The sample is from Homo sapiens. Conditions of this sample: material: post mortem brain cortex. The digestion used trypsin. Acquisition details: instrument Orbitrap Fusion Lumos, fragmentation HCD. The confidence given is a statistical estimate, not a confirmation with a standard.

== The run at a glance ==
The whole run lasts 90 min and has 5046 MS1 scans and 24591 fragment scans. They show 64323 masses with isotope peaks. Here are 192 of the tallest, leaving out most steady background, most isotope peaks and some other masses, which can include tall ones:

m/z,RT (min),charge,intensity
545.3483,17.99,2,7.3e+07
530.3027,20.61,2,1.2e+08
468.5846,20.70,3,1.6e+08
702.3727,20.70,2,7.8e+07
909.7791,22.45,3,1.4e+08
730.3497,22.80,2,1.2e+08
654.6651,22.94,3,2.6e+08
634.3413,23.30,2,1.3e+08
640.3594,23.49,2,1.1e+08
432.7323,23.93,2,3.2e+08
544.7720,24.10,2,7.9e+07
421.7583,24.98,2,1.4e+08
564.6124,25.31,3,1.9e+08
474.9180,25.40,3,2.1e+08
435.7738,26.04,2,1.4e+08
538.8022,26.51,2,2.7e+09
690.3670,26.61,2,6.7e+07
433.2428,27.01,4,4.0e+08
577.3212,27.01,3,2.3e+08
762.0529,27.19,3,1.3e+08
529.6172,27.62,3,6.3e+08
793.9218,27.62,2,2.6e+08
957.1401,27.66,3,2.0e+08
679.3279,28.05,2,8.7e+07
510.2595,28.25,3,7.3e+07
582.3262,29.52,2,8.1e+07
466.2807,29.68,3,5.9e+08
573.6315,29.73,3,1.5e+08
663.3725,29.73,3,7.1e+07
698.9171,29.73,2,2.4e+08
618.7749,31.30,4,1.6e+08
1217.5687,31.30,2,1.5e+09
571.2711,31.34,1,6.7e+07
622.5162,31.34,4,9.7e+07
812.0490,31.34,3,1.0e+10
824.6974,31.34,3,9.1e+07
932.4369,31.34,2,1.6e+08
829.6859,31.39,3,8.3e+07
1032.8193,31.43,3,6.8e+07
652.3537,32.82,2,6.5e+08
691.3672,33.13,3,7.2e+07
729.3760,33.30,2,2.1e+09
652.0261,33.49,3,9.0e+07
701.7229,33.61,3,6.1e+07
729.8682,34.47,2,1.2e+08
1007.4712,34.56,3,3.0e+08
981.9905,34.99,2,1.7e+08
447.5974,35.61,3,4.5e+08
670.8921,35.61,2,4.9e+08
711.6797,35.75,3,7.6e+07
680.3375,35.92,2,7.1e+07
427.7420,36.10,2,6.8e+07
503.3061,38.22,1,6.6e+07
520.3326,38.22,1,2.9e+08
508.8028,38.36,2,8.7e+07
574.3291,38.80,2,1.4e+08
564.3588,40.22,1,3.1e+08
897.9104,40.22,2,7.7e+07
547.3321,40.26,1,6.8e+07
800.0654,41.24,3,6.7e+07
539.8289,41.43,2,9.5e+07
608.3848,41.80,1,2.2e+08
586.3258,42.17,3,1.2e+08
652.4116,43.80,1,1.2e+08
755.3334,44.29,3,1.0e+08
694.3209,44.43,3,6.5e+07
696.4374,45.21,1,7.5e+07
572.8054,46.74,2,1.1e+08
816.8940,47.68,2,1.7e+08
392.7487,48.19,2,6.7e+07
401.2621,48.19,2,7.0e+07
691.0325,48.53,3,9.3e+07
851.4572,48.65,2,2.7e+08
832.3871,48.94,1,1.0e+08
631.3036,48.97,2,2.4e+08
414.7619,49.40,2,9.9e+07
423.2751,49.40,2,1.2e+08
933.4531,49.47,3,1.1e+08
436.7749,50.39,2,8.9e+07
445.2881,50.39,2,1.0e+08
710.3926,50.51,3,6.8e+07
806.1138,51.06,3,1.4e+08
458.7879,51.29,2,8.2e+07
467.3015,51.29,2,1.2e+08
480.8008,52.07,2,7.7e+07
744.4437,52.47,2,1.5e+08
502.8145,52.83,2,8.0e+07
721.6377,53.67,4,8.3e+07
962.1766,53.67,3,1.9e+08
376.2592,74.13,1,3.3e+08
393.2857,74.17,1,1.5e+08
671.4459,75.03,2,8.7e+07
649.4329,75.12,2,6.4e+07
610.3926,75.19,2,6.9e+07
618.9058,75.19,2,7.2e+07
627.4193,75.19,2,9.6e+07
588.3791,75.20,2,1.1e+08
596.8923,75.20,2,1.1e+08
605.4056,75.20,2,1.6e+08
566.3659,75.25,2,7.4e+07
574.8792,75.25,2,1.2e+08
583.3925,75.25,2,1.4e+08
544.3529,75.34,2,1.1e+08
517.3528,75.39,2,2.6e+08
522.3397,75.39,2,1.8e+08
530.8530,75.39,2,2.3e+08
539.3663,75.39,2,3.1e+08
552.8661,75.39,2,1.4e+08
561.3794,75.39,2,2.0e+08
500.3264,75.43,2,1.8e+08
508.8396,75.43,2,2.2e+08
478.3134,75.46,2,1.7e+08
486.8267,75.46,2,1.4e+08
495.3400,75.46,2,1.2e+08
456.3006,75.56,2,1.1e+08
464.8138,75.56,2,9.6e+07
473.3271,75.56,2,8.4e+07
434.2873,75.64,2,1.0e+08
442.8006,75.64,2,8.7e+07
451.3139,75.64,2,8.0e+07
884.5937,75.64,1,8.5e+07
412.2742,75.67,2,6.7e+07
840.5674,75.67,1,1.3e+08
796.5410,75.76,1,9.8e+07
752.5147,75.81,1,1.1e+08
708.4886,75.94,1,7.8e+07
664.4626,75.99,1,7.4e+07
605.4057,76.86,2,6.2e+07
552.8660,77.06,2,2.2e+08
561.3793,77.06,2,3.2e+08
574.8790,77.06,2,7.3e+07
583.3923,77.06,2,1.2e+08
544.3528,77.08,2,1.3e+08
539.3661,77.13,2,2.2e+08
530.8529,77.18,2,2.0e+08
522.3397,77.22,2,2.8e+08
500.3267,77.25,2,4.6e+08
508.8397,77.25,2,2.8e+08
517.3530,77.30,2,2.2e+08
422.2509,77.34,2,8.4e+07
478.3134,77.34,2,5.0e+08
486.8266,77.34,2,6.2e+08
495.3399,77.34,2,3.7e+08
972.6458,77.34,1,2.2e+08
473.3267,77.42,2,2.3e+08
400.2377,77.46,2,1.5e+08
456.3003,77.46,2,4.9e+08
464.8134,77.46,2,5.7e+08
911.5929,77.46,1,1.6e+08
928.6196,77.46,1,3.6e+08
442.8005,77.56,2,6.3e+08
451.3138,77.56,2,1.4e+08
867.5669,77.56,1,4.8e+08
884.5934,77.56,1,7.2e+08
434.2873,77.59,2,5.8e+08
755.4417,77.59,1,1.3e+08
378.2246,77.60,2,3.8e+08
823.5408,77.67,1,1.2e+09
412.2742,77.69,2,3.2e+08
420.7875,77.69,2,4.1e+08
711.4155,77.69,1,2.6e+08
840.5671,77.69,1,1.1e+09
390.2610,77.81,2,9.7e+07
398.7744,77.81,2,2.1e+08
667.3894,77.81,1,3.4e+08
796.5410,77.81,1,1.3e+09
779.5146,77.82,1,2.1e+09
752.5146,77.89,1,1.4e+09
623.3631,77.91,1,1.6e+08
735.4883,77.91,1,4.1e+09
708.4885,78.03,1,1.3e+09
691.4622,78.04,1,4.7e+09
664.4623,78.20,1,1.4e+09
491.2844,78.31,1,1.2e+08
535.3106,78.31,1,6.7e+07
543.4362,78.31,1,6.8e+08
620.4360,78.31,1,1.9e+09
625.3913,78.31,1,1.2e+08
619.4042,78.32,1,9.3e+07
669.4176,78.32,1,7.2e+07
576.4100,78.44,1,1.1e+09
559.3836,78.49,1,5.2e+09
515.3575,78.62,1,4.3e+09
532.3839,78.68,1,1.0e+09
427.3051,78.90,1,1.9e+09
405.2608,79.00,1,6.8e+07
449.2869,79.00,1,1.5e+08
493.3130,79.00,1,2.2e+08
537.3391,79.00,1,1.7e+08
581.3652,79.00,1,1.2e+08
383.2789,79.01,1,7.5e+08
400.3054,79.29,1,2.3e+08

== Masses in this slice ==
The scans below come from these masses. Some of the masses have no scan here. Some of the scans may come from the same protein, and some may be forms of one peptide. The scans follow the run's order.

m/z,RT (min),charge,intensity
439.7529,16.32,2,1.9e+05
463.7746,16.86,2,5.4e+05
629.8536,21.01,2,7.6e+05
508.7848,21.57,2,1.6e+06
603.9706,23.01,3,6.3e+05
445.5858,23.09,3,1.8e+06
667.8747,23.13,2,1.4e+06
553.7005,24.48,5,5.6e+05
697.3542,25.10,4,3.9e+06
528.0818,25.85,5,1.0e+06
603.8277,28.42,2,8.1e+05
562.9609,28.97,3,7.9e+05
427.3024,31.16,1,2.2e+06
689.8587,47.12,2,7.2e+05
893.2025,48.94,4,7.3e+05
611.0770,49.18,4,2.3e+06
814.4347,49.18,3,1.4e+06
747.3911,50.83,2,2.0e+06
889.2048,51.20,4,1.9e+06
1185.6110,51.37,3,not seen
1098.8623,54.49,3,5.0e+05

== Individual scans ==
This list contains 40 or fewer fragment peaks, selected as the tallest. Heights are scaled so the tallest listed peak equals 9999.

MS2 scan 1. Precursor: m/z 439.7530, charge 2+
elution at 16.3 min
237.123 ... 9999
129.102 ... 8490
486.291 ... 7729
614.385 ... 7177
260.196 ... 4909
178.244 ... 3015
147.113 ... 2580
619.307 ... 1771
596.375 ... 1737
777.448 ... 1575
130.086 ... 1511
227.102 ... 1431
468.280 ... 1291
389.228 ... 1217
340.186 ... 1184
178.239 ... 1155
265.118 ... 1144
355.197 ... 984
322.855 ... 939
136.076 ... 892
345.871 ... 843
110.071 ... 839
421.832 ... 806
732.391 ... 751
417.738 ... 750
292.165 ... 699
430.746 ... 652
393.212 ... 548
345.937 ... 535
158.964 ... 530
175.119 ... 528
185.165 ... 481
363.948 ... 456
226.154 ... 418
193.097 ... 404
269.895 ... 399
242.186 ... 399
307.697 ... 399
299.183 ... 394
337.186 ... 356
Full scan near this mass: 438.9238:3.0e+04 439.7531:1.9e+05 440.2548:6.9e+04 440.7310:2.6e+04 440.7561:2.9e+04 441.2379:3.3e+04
Sequence: TYKPEIK
P(correct): 0.99
Other contenders: none
Protein: Laminin subunit alpha-2 (LAMA2, P24043)
Fragment matches:
147.11 → y1
260.20 → y2
486.29 → y4
614.39 → y5
307.70 → y5++
777.45 → y6
389.23 → y6++
265.12 → b2
393.21 → b3
619.31 → b5
732.39 → b6
129.10 → y1-H2O
130.09 → y1-NH3
242.19 → y2-H2O
468.28 → y4-H2O
596.38 → y5-H2O
299.18 → y5-NH3++
237.12 → a2
430.75 → p-H2O++
226.15 → internal KP
227.10 → internal PE
292.17 → internal YK
337.19 → internal KPE-H2O
340.19 → internal PEI
355.20 → internal KPE
136.08 → Y immonium

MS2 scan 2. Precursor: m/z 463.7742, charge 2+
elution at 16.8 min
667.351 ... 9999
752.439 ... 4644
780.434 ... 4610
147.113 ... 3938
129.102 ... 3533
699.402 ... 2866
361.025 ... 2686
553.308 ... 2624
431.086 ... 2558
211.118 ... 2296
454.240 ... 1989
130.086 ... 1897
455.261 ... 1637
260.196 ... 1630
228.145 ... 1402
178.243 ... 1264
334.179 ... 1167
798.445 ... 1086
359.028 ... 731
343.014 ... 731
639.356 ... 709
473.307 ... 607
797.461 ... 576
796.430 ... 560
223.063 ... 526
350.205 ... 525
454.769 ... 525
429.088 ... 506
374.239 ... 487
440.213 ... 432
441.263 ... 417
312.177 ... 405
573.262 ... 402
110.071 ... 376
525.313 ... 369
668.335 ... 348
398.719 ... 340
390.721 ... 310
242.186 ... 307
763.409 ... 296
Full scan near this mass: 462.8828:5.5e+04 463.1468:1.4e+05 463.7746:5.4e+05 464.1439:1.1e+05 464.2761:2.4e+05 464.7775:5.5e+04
Sequence: ARPEVNLK
P(correct): 0.99
Other contenders: none
Protein: Laminin subunit alpha-2 (LAMA2, P24043)
Fragment matches:
147.11 → y1
260.20 → y2
374.24 → y3
473.31 → y4
699.40 → y6
350.21 → y6++
228.15 → b2
454.24 → b4
553.31 → b5
667.35 → b6
334.18 → b6++
780.43 → b7
390.72 → b7++
129.10 → y1-H2O
130.09 → y1-NH3
242.19 → y2-H2O
211.12 → b2-NH3
763.41 → b7-NH3
525.31 → a5
639.36 → a6
752.44 → a7
454.77 → p-H2O++
455.26 → p-NH3++
440.21 → internal PEVN

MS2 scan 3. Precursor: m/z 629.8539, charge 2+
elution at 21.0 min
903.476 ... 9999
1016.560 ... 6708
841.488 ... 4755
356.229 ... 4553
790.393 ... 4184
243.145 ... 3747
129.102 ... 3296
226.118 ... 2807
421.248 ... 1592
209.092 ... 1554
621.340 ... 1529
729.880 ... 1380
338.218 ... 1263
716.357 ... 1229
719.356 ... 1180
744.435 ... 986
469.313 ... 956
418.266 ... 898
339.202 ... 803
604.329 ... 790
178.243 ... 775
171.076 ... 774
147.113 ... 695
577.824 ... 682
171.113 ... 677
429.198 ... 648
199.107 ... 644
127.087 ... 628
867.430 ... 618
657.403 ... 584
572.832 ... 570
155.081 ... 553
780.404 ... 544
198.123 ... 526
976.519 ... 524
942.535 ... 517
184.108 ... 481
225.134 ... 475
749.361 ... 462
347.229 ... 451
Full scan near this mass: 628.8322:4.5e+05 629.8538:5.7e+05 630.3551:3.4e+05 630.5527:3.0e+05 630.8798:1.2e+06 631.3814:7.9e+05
Sequence: NKIIADADATVK
P(correct): 0.99
Other contenders: none
Protein: Laminin subunit alpha-2 (LAMA2, P24043)
Fragment matches:
147.11 → y1
347.23 → y3
418.27 → y4
604.33 → y6
719.36 → y7
790.39 → y8
903.48 → y9
1016.56 → y10
572.83 → y11++
243.15 → b2
356.23 → b3
469.31 → b4
129.10 → y1-H2O
225.13 → b2-H2O
226.12 → b2-NH3
338.22 → b3-H2O
339.20 → b3-NH3
621.34 → p-NH3++

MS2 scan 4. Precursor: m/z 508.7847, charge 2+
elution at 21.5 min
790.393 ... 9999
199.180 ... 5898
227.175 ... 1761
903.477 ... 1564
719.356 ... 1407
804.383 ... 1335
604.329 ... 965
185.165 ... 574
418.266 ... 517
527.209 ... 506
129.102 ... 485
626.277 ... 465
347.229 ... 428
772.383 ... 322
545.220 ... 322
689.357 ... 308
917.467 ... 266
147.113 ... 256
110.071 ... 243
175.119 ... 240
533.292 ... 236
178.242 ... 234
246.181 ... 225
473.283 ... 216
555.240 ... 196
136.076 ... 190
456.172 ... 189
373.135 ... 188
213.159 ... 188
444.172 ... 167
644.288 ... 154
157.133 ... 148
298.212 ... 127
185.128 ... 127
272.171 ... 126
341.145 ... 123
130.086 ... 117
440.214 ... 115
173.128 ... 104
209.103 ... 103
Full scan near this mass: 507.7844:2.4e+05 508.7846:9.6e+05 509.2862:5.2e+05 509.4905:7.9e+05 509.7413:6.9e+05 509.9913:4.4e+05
Against scan 3, this peptide measures about 242.14 Da lighter. Shared peaks include that scan's y1, y3, y4, y6, y7, y8 and y9. Shifted by that mass: scan 3's b4 to 227.18 (b2 here).
Sequence: IIADADATVK
P(correct): 0.99
Other contenders: none
Protein: Laminin subunit alpha-2 (LAMA2, P24043)
Fragment matches:
147.11 → y1
246.18 → y2
347.23 → y3
418.27 → y4
533.29 → y5
604.33 → y6
719.36 → y7
790.39 → y8
903.48 → y9
227.18 → b2
298.21 → b3
129.10 → y1-H2O
130.09 → y1-NH3
772.38 → y8-H2O
199.18 → a2
157.13 → internal IA-CO
185.13 → internal IA
373.14 → internal ADAD

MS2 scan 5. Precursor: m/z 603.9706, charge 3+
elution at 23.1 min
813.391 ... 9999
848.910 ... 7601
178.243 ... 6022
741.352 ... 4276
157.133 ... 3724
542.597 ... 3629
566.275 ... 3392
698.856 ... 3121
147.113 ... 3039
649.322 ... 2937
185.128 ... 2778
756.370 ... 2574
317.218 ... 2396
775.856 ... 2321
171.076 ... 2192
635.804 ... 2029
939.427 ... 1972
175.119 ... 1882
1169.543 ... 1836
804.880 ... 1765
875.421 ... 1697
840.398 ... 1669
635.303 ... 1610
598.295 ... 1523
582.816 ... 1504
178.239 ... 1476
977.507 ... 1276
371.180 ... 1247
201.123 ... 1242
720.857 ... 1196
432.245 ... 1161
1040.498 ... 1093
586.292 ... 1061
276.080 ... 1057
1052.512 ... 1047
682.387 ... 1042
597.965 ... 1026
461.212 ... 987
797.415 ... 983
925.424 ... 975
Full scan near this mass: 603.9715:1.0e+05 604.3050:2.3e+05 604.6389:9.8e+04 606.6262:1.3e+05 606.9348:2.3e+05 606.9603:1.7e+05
Sequence: LANDVKENEDHLN(+0.98)GLK
P(correct): 0.99
Other contenders: none
Protein: Laminin subunit alpha-2 (LAMA2, P24043)
Fragment matches:
147.11 → y1
317.22 → y3
432.25 → y4
682.39 → y6
797.42 → y7
1040.50 → y9
1169.54 → y10
649.32 → y11++
698.86 → y12++
756.37 → y13++
813.39 → y14++
542.60 → y14+++
848.91 → y15++
566.28 → y15+++
185.13 → b2
775.86 → b14++
804.88 → y14-NH3++
840.40 → y15-NH3++
157.13 → a2
597.97 → p-H2O+++
598.30 → p-NH3+++

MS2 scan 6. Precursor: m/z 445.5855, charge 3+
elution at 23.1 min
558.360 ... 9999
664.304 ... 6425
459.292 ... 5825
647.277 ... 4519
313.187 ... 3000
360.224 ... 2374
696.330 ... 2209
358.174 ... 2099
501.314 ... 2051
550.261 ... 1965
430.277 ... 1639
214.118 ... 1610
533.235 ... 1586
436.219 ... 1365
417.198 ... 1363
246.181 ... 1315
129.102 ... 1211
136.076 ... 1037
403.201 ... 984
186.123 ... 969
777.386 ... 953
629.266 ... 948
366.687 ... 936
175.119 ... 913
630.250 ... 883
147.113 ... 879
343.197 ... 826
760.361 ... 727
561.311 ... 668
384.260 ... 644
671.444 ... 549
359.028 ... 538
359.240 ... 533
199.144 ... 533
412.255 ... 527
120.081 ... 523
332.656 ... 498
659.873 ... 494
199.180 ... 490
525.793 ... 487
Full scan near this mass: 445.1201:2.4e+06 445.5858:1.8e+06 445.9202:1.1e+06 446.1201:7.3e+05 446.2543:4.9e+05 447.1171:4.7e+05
Sequence: KGSYNNIVVNVK
P(correct): 0.99
Other contenders: none
Protein: Laminin subunit alpha-2 (LAMA2, P24043)
Fragment matches:
147.11 → y1
246.18 → y2
360.22 → y3
459.29 → y4
558.36 → y5
671.44 → y6
186.12 → b2
436.22 → b4
550.26 → b5
664.30 → b6
332.66 → b6++
777.39 → b7
129.10 → y1-H2O
343.20 → y3-NH3
533.24 → b5-NH3
647.28 → b6-NH3
760.36 → b7-NH3
199.14 → internal VV
214.12 → internal VN
313.19 → internal VVN
412.26 → internal VVNV
136.08 → Y immonium

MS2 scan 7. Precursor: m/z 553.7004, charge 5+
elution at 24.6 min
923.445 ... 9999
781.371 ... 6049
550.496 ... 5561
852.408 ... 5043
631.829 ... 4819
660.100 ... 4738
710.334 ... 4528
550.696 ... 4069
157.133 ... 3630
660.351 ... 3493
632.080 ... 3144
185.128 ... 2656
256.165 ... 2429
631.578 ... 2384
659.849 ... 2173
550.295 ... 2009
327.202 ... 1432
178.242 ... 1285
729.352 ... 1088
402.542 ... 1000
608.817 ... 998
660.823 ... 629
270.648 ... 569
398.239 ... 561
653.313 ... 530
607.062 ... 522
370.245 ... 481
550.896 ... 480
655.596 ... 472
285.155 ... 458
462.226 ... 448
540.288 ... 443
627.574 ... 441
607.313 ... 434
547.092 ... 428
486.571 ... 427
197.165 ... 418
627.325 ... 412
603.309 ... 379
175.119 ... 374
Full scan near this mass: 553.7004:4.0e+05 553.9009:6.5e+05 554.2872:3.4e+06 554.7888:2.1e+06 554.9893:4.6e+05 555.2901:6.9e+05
Sequence: KIVIRPEPNLFHDGREHSVHVER
P(correct): 0.60
Other contenders: none
Protein: Laminin subunit alpha-2 (LAMA2, P24043), if the peptide is right
Fragment matches:
175.12 → y1
540.29 → y4
270.65 → y4++
603.31 → y10++
402.54 → y10+++
660.82 → y11++
729.35 → y12++
486.57 → y12+++
550.30 → p-NH3^5
550.50 → p-NH3^5 M+1
550.70 → p-NH3^5 M+2
550.90 → p-NH3^5 M+3
Likely co-fragmented peptide: ALAAAGYDVEK (2+, m/z 554.29): b2 185.13, b3 256.17, b4 327.20, b5 398.24, y5 653.31, y6 710.33, y7 781.37, y8 852.41, y9 923.45

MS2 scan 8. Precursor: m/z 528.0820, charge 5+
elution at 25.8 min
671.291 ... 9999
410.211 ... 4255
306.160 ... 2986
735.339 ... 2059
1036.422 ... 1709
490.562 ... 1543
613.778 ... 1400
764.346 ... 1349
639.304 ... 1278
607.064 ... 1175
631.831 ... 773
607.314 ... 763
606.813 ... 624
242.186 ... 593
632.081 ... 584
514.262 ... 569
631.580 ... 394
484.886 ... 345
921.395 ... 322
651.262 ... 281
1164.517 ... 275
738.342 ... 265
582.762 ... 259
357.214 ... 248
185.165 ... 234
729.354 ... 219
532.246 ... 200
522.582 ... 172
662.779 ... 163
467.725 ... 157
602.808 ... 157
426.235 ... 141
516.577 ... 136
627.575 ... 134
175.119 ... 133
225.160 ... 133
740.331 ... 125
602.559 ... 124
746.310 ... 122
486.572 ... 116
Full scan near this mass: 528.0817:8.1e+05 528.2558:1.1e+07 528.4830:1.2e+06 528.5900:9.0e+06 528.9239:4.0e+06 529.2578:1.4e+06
Sequence: IVIRPEPNLFHDGREHSVHVER
P(correct): 0.60
Other contenders: none
Protein: Laminin subunit alpha-2 (LAMA2, P24043), if the peptide is right
Fragment matches:
175.12 → y1
729.35 → y12++
486.57 → y12+++
185.17 → a2

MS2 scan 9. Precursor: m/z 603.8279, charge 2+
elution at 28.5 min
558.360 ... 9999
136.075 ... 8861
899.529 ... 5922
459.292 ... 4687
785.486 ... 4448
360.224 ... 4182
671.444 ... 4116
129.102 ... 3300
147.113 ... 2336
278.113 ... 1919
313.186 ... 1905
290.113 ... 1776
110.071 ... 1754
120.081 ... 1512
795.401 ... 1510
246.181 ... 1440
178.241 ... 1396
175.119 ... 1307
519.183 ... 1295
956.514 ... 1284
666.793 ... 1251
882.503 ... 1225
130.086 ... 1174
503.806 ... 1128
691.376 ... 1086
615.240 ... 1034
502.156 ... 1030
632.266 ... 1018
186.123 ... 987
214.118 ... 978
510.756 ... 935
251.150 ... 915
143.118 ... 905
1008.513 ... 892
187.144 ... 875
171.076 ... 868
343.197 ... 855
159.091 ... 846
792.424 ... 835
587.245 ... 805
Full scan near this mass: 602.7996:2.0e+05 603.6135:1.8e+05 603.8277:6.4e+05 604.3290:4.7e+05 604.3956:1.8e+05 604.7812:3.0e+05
Compared with scan 6, this peptide measures about 128.09 Da lighter. Recurring here: that scan's y1, y2, y3, y4, y5 and y6.
Sequence: GSYNNIVVNVK
P(correct): 0.99
Other contenders: none
Protein: Laminin subunit alpha-2 (LAMA2, P24043)
Fragment matches:
147.11 → y1
246.18 → y2
360.22 → y3
459.29 → y4
558.36 → y5
671.44 → y6
785.49 → y7
899.53 → y8
129.10 → y1-H2O
130.09 → y1-NH3
343.20 → y3-NH3
882.50 → y8-NH3
290.11 → b3-H2O
519.18 → b5-NH3
632.27 → b6-NH3
186.12 → internal VN-CO
214.12 → internal VN
278.11 → internal YN
313.19 → internal VVN
136.08 → Y immonium

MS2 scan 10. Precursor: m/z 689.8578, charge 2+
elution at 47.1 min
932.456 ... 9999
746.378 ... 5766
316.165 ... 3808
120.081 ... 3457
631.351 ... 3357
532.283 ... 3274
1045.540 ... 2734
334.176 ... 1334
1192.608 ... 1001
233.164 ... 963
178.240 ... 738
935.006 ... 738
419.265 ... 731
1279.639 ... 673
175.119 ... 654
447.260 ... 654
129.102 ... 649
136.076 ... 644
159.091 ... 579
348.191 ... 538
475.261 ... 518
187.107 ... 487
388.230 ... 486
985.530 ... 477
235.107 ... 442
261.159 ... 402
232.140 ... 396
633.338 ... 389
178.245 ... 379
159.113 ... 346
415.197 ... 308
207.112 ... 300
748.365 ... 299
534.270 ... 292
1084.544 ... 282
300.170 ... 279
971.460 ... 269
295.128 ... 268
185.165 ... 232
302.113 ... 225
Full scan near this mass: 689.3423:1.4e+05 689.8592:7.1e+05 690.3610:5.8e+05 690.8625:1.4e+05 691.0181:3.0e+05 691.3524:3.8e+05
Sequence: VSFLWDVGSGVGR
P(correct): 0.99
Other contenders: none
Protein: Laminin subunit alpha-2 (LAMA2, P24043)
Fragment matches:
175.12 → y1
232.14 → y2
388.23 → y4
475.26 → y5
532.28 → y6
631.35 → y7
746.38 → y8
932.46 → y9
1045.54 → y10
1192.61 → y11
1279.64 → y12
187.11 → b2
334.18 → b3
447.26 → b4
633.34 → b5
748.37 → b6
316.17 → b3-H2O
159.11 → a2
419.27 → a4
207.11 → internal SF-CO
233.16 → internal FL-CO
235.11 → internal SF
261.16 → internal FL
300.17 → internal LW
302.11 → internal WD
348.19 → internal SFL
415.20 → internal LWD
534.27 → internal SFLW
120.08 → F immonium
159.09 → W immonium

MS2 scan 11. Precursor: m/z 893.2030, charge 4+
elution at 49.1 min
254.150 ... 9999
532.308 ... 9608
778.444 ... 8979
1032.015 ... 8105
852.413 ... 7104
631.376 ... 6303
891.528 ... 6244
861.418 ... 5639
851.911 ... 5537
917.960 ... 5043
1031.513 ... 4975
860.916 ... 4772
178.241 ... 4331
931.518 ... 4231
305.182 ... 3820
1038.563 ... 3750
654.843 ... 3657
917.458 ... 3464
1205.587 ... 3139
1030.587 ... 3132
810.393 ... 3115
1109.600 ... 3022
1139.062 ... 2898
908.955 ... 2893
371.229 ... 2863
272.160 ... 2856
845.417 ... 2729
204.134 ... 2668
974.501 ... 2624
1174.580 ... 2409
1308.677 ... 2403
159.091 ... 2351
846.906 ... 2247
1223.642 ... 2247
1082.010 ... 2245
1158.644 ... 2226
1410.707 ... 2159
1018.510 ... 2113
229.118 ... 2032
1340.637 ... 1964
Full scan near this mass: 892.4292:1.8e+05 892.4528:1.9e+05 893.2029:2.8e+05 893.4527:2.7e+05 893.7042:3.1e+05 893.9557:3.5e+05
Sequence: ASIVPSTHHSTSPPGYTILDVDANAM(+15.99)LFVGGLTGK
P(correct): 0.90
Other contenders: none
Protein: Laminin subunit alpha-2 (LAMA2, P24043)
Fragment matches:
204.13 → y2
305.18 → y3
532.31 → y6
631.38 → y7
778.44 → y8
891.53 → y9
1038.56 → y10
1109.60 → y11
1223.64 → y12
272.16 → b3
371.23 → b4
1205.59 → b12
810.39 → b16++
860.92 → b17++
917.46 → b18++
1031.51 → b20++
254.15 → b3-H2O
851.91 → b17-H2O++
229.12 → internal LD
852.41 → b17-H2O++ M+1
861.42 → b17++ M+1
917.96 → b18++ M+1
1032.02 → b20++ M+1

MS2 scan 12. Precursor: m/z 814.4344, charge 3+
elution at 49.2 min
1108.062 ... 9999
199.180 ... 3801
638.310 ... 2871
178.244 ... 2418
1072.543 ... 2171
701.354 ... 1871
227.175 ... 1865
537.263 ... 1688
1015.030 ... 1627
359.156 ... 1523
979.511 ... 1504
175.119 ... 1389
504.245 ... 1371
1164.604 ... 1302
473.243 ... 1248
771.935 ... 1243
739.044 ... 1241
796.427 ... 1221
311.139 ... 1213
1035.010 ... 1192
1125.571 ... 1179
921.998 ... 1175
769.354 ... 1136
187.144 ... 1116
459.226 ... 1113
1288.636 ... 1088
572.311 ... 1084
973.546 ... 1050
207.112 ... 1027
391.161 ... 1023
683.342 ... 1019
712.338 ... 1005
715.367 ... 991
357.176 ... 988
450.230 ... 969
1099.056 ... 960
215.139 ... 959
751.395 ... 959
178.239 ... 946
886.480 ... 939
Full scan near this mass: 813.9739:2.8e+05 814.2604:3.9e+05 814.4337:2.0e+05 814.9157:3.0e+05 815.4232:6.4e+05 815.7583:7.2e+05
Sequence: IIADADATVKNLEQEADRLIDK
P(correct): 0.90
Other contenders: none
Protein: Laminin subunit alpha-2 (LAMA2, P24043)
Fragment matches:
886.48 → y15++
922.00 → y16++
979.51 → y17++
1015.03 → y18++
1072.54 → y19++
715.37 → y19+++
1108.06 → y20++
739.04 → y20+++
1164.60 → y21++
227.18 → b2
1099.06 → y20-H2O++
199.18 → a2
357.18 → internal NLE
359.16 → internal ADAT

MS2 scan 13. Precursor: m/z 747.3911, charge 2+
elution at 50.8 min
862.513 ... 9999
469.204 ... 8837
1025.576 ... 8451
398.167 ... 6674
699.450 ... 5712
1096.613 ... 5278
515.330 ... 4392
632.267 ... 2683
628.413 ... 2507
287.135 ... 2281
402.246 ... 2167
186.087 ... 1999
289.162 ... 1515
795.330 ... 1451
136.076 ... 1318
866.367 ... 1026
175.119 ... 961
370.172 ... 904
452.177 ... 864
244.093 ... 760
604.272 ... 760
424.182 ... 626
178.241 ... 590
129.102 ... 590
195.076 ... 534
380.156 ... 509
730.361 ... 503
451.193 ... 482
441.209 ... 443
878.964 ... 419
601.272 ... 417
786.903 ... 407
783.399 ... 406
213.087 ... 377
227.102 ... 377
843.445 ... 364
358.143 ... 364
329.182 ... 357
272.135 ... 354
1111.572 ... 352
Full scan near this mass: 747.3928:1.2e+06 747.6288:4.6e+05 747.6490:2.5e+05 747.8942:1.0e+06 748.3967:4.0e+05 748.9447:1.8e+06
Sequence: (-17.03)-QTGQAYYAILLNR
P(correct): 0.99
Other contenders: none
Protein: Laminin subunit alpha-2 (LAMA2, P24043)
Fragment matches:
175.12 → y1
289.16 → y2
402.25 → y3
515.33 → y4
628.41 → y5
699.45 → y6
862.51 → y7
1025.58 → y8
1096.61 → y9
213.09 → b2
398.17 → b4
469.20 → b5
632.27 → b6
795.33 → b7
866.37 → b8
272.14 → y2-NH3
195.08 → b2-H2O
380.16 → b4-H2O
451.19 → b5-H2O
452.18 → b5-NH3
370.17 → a4
441.21 → a5
604.27 → a6
186.09 → internal GQ
287.14 → internal TGQ
136.08 → Y immonium

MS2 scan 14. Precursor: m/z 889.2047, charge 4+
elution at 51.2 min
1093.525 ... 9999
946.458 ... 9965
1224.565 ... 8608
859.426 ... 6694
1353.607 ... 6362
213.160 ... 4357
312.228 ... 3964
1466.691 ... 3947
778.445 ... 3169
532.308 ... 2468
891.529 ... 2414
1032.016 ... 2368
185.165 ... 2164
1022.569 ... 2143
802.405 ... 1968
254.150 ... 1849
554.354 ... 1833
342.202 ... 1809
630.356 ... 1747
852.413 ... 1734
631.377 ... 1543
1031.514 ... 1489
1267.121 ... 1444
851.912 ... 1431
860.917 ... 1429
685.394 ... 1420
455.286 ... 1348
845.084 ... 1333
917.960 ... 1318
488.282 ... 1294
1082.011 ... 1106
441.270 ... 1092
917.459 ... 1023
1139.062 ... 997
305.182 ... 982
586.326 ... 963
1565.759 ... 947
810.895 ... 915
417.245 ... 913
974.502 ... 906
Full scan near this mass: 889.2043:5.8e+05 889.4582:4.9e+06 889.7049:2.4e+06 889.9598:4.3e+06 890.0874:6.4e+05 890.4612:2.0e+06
Compared with scan 11, this peptide measures about 15.99 Da lighter. Shared peaks include that scan's b17++, b18++, b20++, y3, y6, y7, y8 and y9. Shifted by that mass: that scan's y10 to 1022.57.
Sequence: ASIVPSTHHSTSPPGYTILDVDANAMLFVGGLTGK
P(correct): 0.90
Other contenders: none
Protein: Laminin subunit alpha-2 (LAMA2, P24043)
Fragment matches:
305.18 → y3
532.31 → y6
631.38 → y7
778.45 → y8
891.53 → y9
1022.57 → y10
860.92 → b17++
917.46 → b18++
1031.51 → b20++
254.15 → b3-H2O
851.91 → b17-H2O++
852.41 → b17-H2O++ M+1
917.96 → b18++ M+1
1032.02 → b20++ M+1

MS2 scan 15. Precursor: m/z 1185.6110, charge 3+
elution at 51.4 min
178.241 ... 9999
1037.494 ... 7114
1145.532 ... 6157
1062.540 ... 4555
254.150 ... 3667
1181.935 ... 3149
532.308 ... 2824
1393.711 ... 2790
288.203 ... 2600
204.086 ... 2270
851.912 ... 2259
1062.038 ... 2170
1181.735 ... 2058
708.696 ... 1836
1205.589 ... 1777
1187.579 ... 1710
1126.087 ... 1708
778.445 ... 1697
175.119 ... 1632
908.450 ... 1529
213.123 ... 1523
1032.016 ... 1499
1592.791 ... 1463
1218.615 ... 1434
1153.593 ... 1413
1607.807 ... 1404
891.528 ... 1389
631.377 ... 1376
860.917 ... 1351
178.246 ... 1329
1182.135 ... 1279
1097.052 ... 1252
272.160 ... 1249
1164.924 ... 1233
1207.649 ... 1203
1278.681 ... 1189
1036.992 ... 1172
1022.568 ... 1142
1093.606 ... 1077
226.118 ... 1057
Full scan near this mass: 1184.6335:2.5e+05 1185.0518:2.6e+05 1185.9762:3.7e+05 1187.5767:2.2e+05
Sequence: ASIVPSTHHSTSPPGYTILDVDANAMLFVGGLTGK via the M+1 peak
P(correct): 0.90
Other contenders: none
Protein: Laminin subunit alpha-2 (LAMA2, P24043)
Fragment matches:
532.31 → y6
631.38 → y7
778.45 → y8
891.53 → y9
1022.57 → y10
1093.61 → y11
1207.65 → y12
1278.68 → y13
1393.71 → y14
1607.81 → y16
1218.62 → y24++
272.16 → b3
1205.59 → b12
860.92 → b17++
254.15 → b3-H2O
1187.58 → b12-H2O
851.91 → b17-H2O++
908.45 → b18-H2O++

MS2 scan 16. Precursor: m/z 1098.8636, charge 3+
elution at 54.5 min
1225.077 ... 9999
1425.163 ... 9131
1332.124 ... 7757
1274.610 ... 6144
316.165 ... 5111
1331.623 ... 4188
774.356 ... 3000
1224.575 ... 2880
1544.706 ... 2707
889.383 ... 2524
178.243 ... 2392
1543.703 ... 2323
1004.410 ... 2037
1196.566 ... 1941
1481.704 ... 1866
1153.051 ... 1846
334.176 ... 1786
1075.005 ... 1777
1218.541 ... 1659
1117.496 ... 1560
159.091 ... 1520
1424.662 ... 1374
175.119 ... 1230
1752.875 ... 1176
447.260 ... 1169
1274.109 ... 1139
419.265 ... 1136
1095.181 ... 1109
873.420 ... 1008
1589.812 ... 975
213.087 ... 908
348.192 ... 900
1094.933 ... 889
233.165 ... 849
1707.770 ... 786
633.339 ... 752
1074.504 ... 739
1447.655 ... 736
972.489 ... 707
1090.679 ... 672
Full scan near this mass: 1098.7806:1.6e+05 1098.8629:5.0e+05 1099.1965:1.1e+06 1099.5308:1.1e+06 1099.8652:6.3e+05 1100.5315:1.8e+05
Relative to scan 10, this peptide measures about 1915.87 Da heavier. Recurring here: scan 10's b3, b4, b5 and y1.
Sequence: VSFLWDVGSGVGRVEYPDLTIDDSYWYR
P(correct): 0.99
Other contenders: none
Protein: Laminin subunit alpha-2 (LAMA2, P24043)
Fragment matches:
175.12 → y1
774.36 → y5
889.38 → y6
1004.41 → y7
1117.50 → y8
1218.54 → y9
1331.62 → y10
1543.70 → y12
1074.50 → y17++
1224.58 → y21++
1274.11 → y22++
1424.66 → y24++
334.18 → b3
447.26 → b4
633.34 → b5
316.17 → b3-H2O
419.27 → a4
348.19 → internal SFL
159.09 → W immonium
1075.01 → y17++ M+1
1544.71 → y12 M+1

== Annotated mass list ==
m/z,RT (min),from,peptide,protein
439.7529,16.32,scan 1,TYKPEIK,LAMA2
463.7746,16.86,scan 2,ARPEVNLK,LAMA2
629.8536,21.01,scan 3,NKIIADADATVK,LAMA2
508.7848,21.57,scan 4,IIADADATVK,LAMA2
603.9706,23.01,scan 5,LANDVKENEDHLN(+0.98)GLK,LAMA2
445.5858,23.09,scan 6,KGSYNNIVVNVK,LAMA2
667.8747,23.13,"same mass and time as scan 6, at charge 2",KGSYNNIVVNVK,LAMA2
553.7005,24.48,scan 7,KIVIRPEPNLFHDGREHSVHVER (uncertain),"LAMA2, if the peptide is right"
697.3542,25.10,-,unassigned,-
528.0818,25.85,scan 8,IVIRPEPNLFHDGREHSVHVER (uncertain),"LAMA2, if the peptide is right"
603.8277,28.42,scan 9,GSYNNIVVNVK,LAMA2
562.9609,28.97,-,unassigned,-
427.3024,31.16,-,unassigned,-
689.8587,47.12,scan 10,VSFLWDVGSGVGR,LAMA2
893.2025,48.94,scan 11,ASIVPSTHHSTSPPGYTILDVDANAM(+15.99)LFVGGLTGK,LAMA2
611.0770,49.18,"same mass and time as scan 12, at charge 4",IIADADATVKNLEQEADRLIDK,LAMA2
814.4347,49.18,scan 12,IIADADATVKNLEQEADRLIDK,LAMA2
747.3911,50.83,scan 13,(-17.03)-QTGQAYYAILLNR,LAMA2
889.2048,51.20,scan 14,ASIVPSTHHSTSPPGYTILDVDANAMLFVGGLTGK,LAMA2
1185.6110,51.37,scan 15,ASIVPSTHHSTSPPGYTILDVDANAMLFVGGLTGK via the M+1 peak,LAMA2
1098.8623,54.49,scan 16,VSFLWDVGSGVGRVEYPDLTIDDSYWYR,LAMA2

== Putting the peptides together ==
- Scans 1, 2, 3, 4, 5, 6, 9, 10, 11, 12, 13, 14, 15 and 16: 12 peptides of Laminin subunit alpha-2 (LAMA2, P24043). These scans cover residues 1984-1999, 2089-2112, 2157-2175, 2204-2231, 2253-2287, 2483-2490 and 2580-2592 of its 3122 residues. Scans 7 and 8 may belong here too.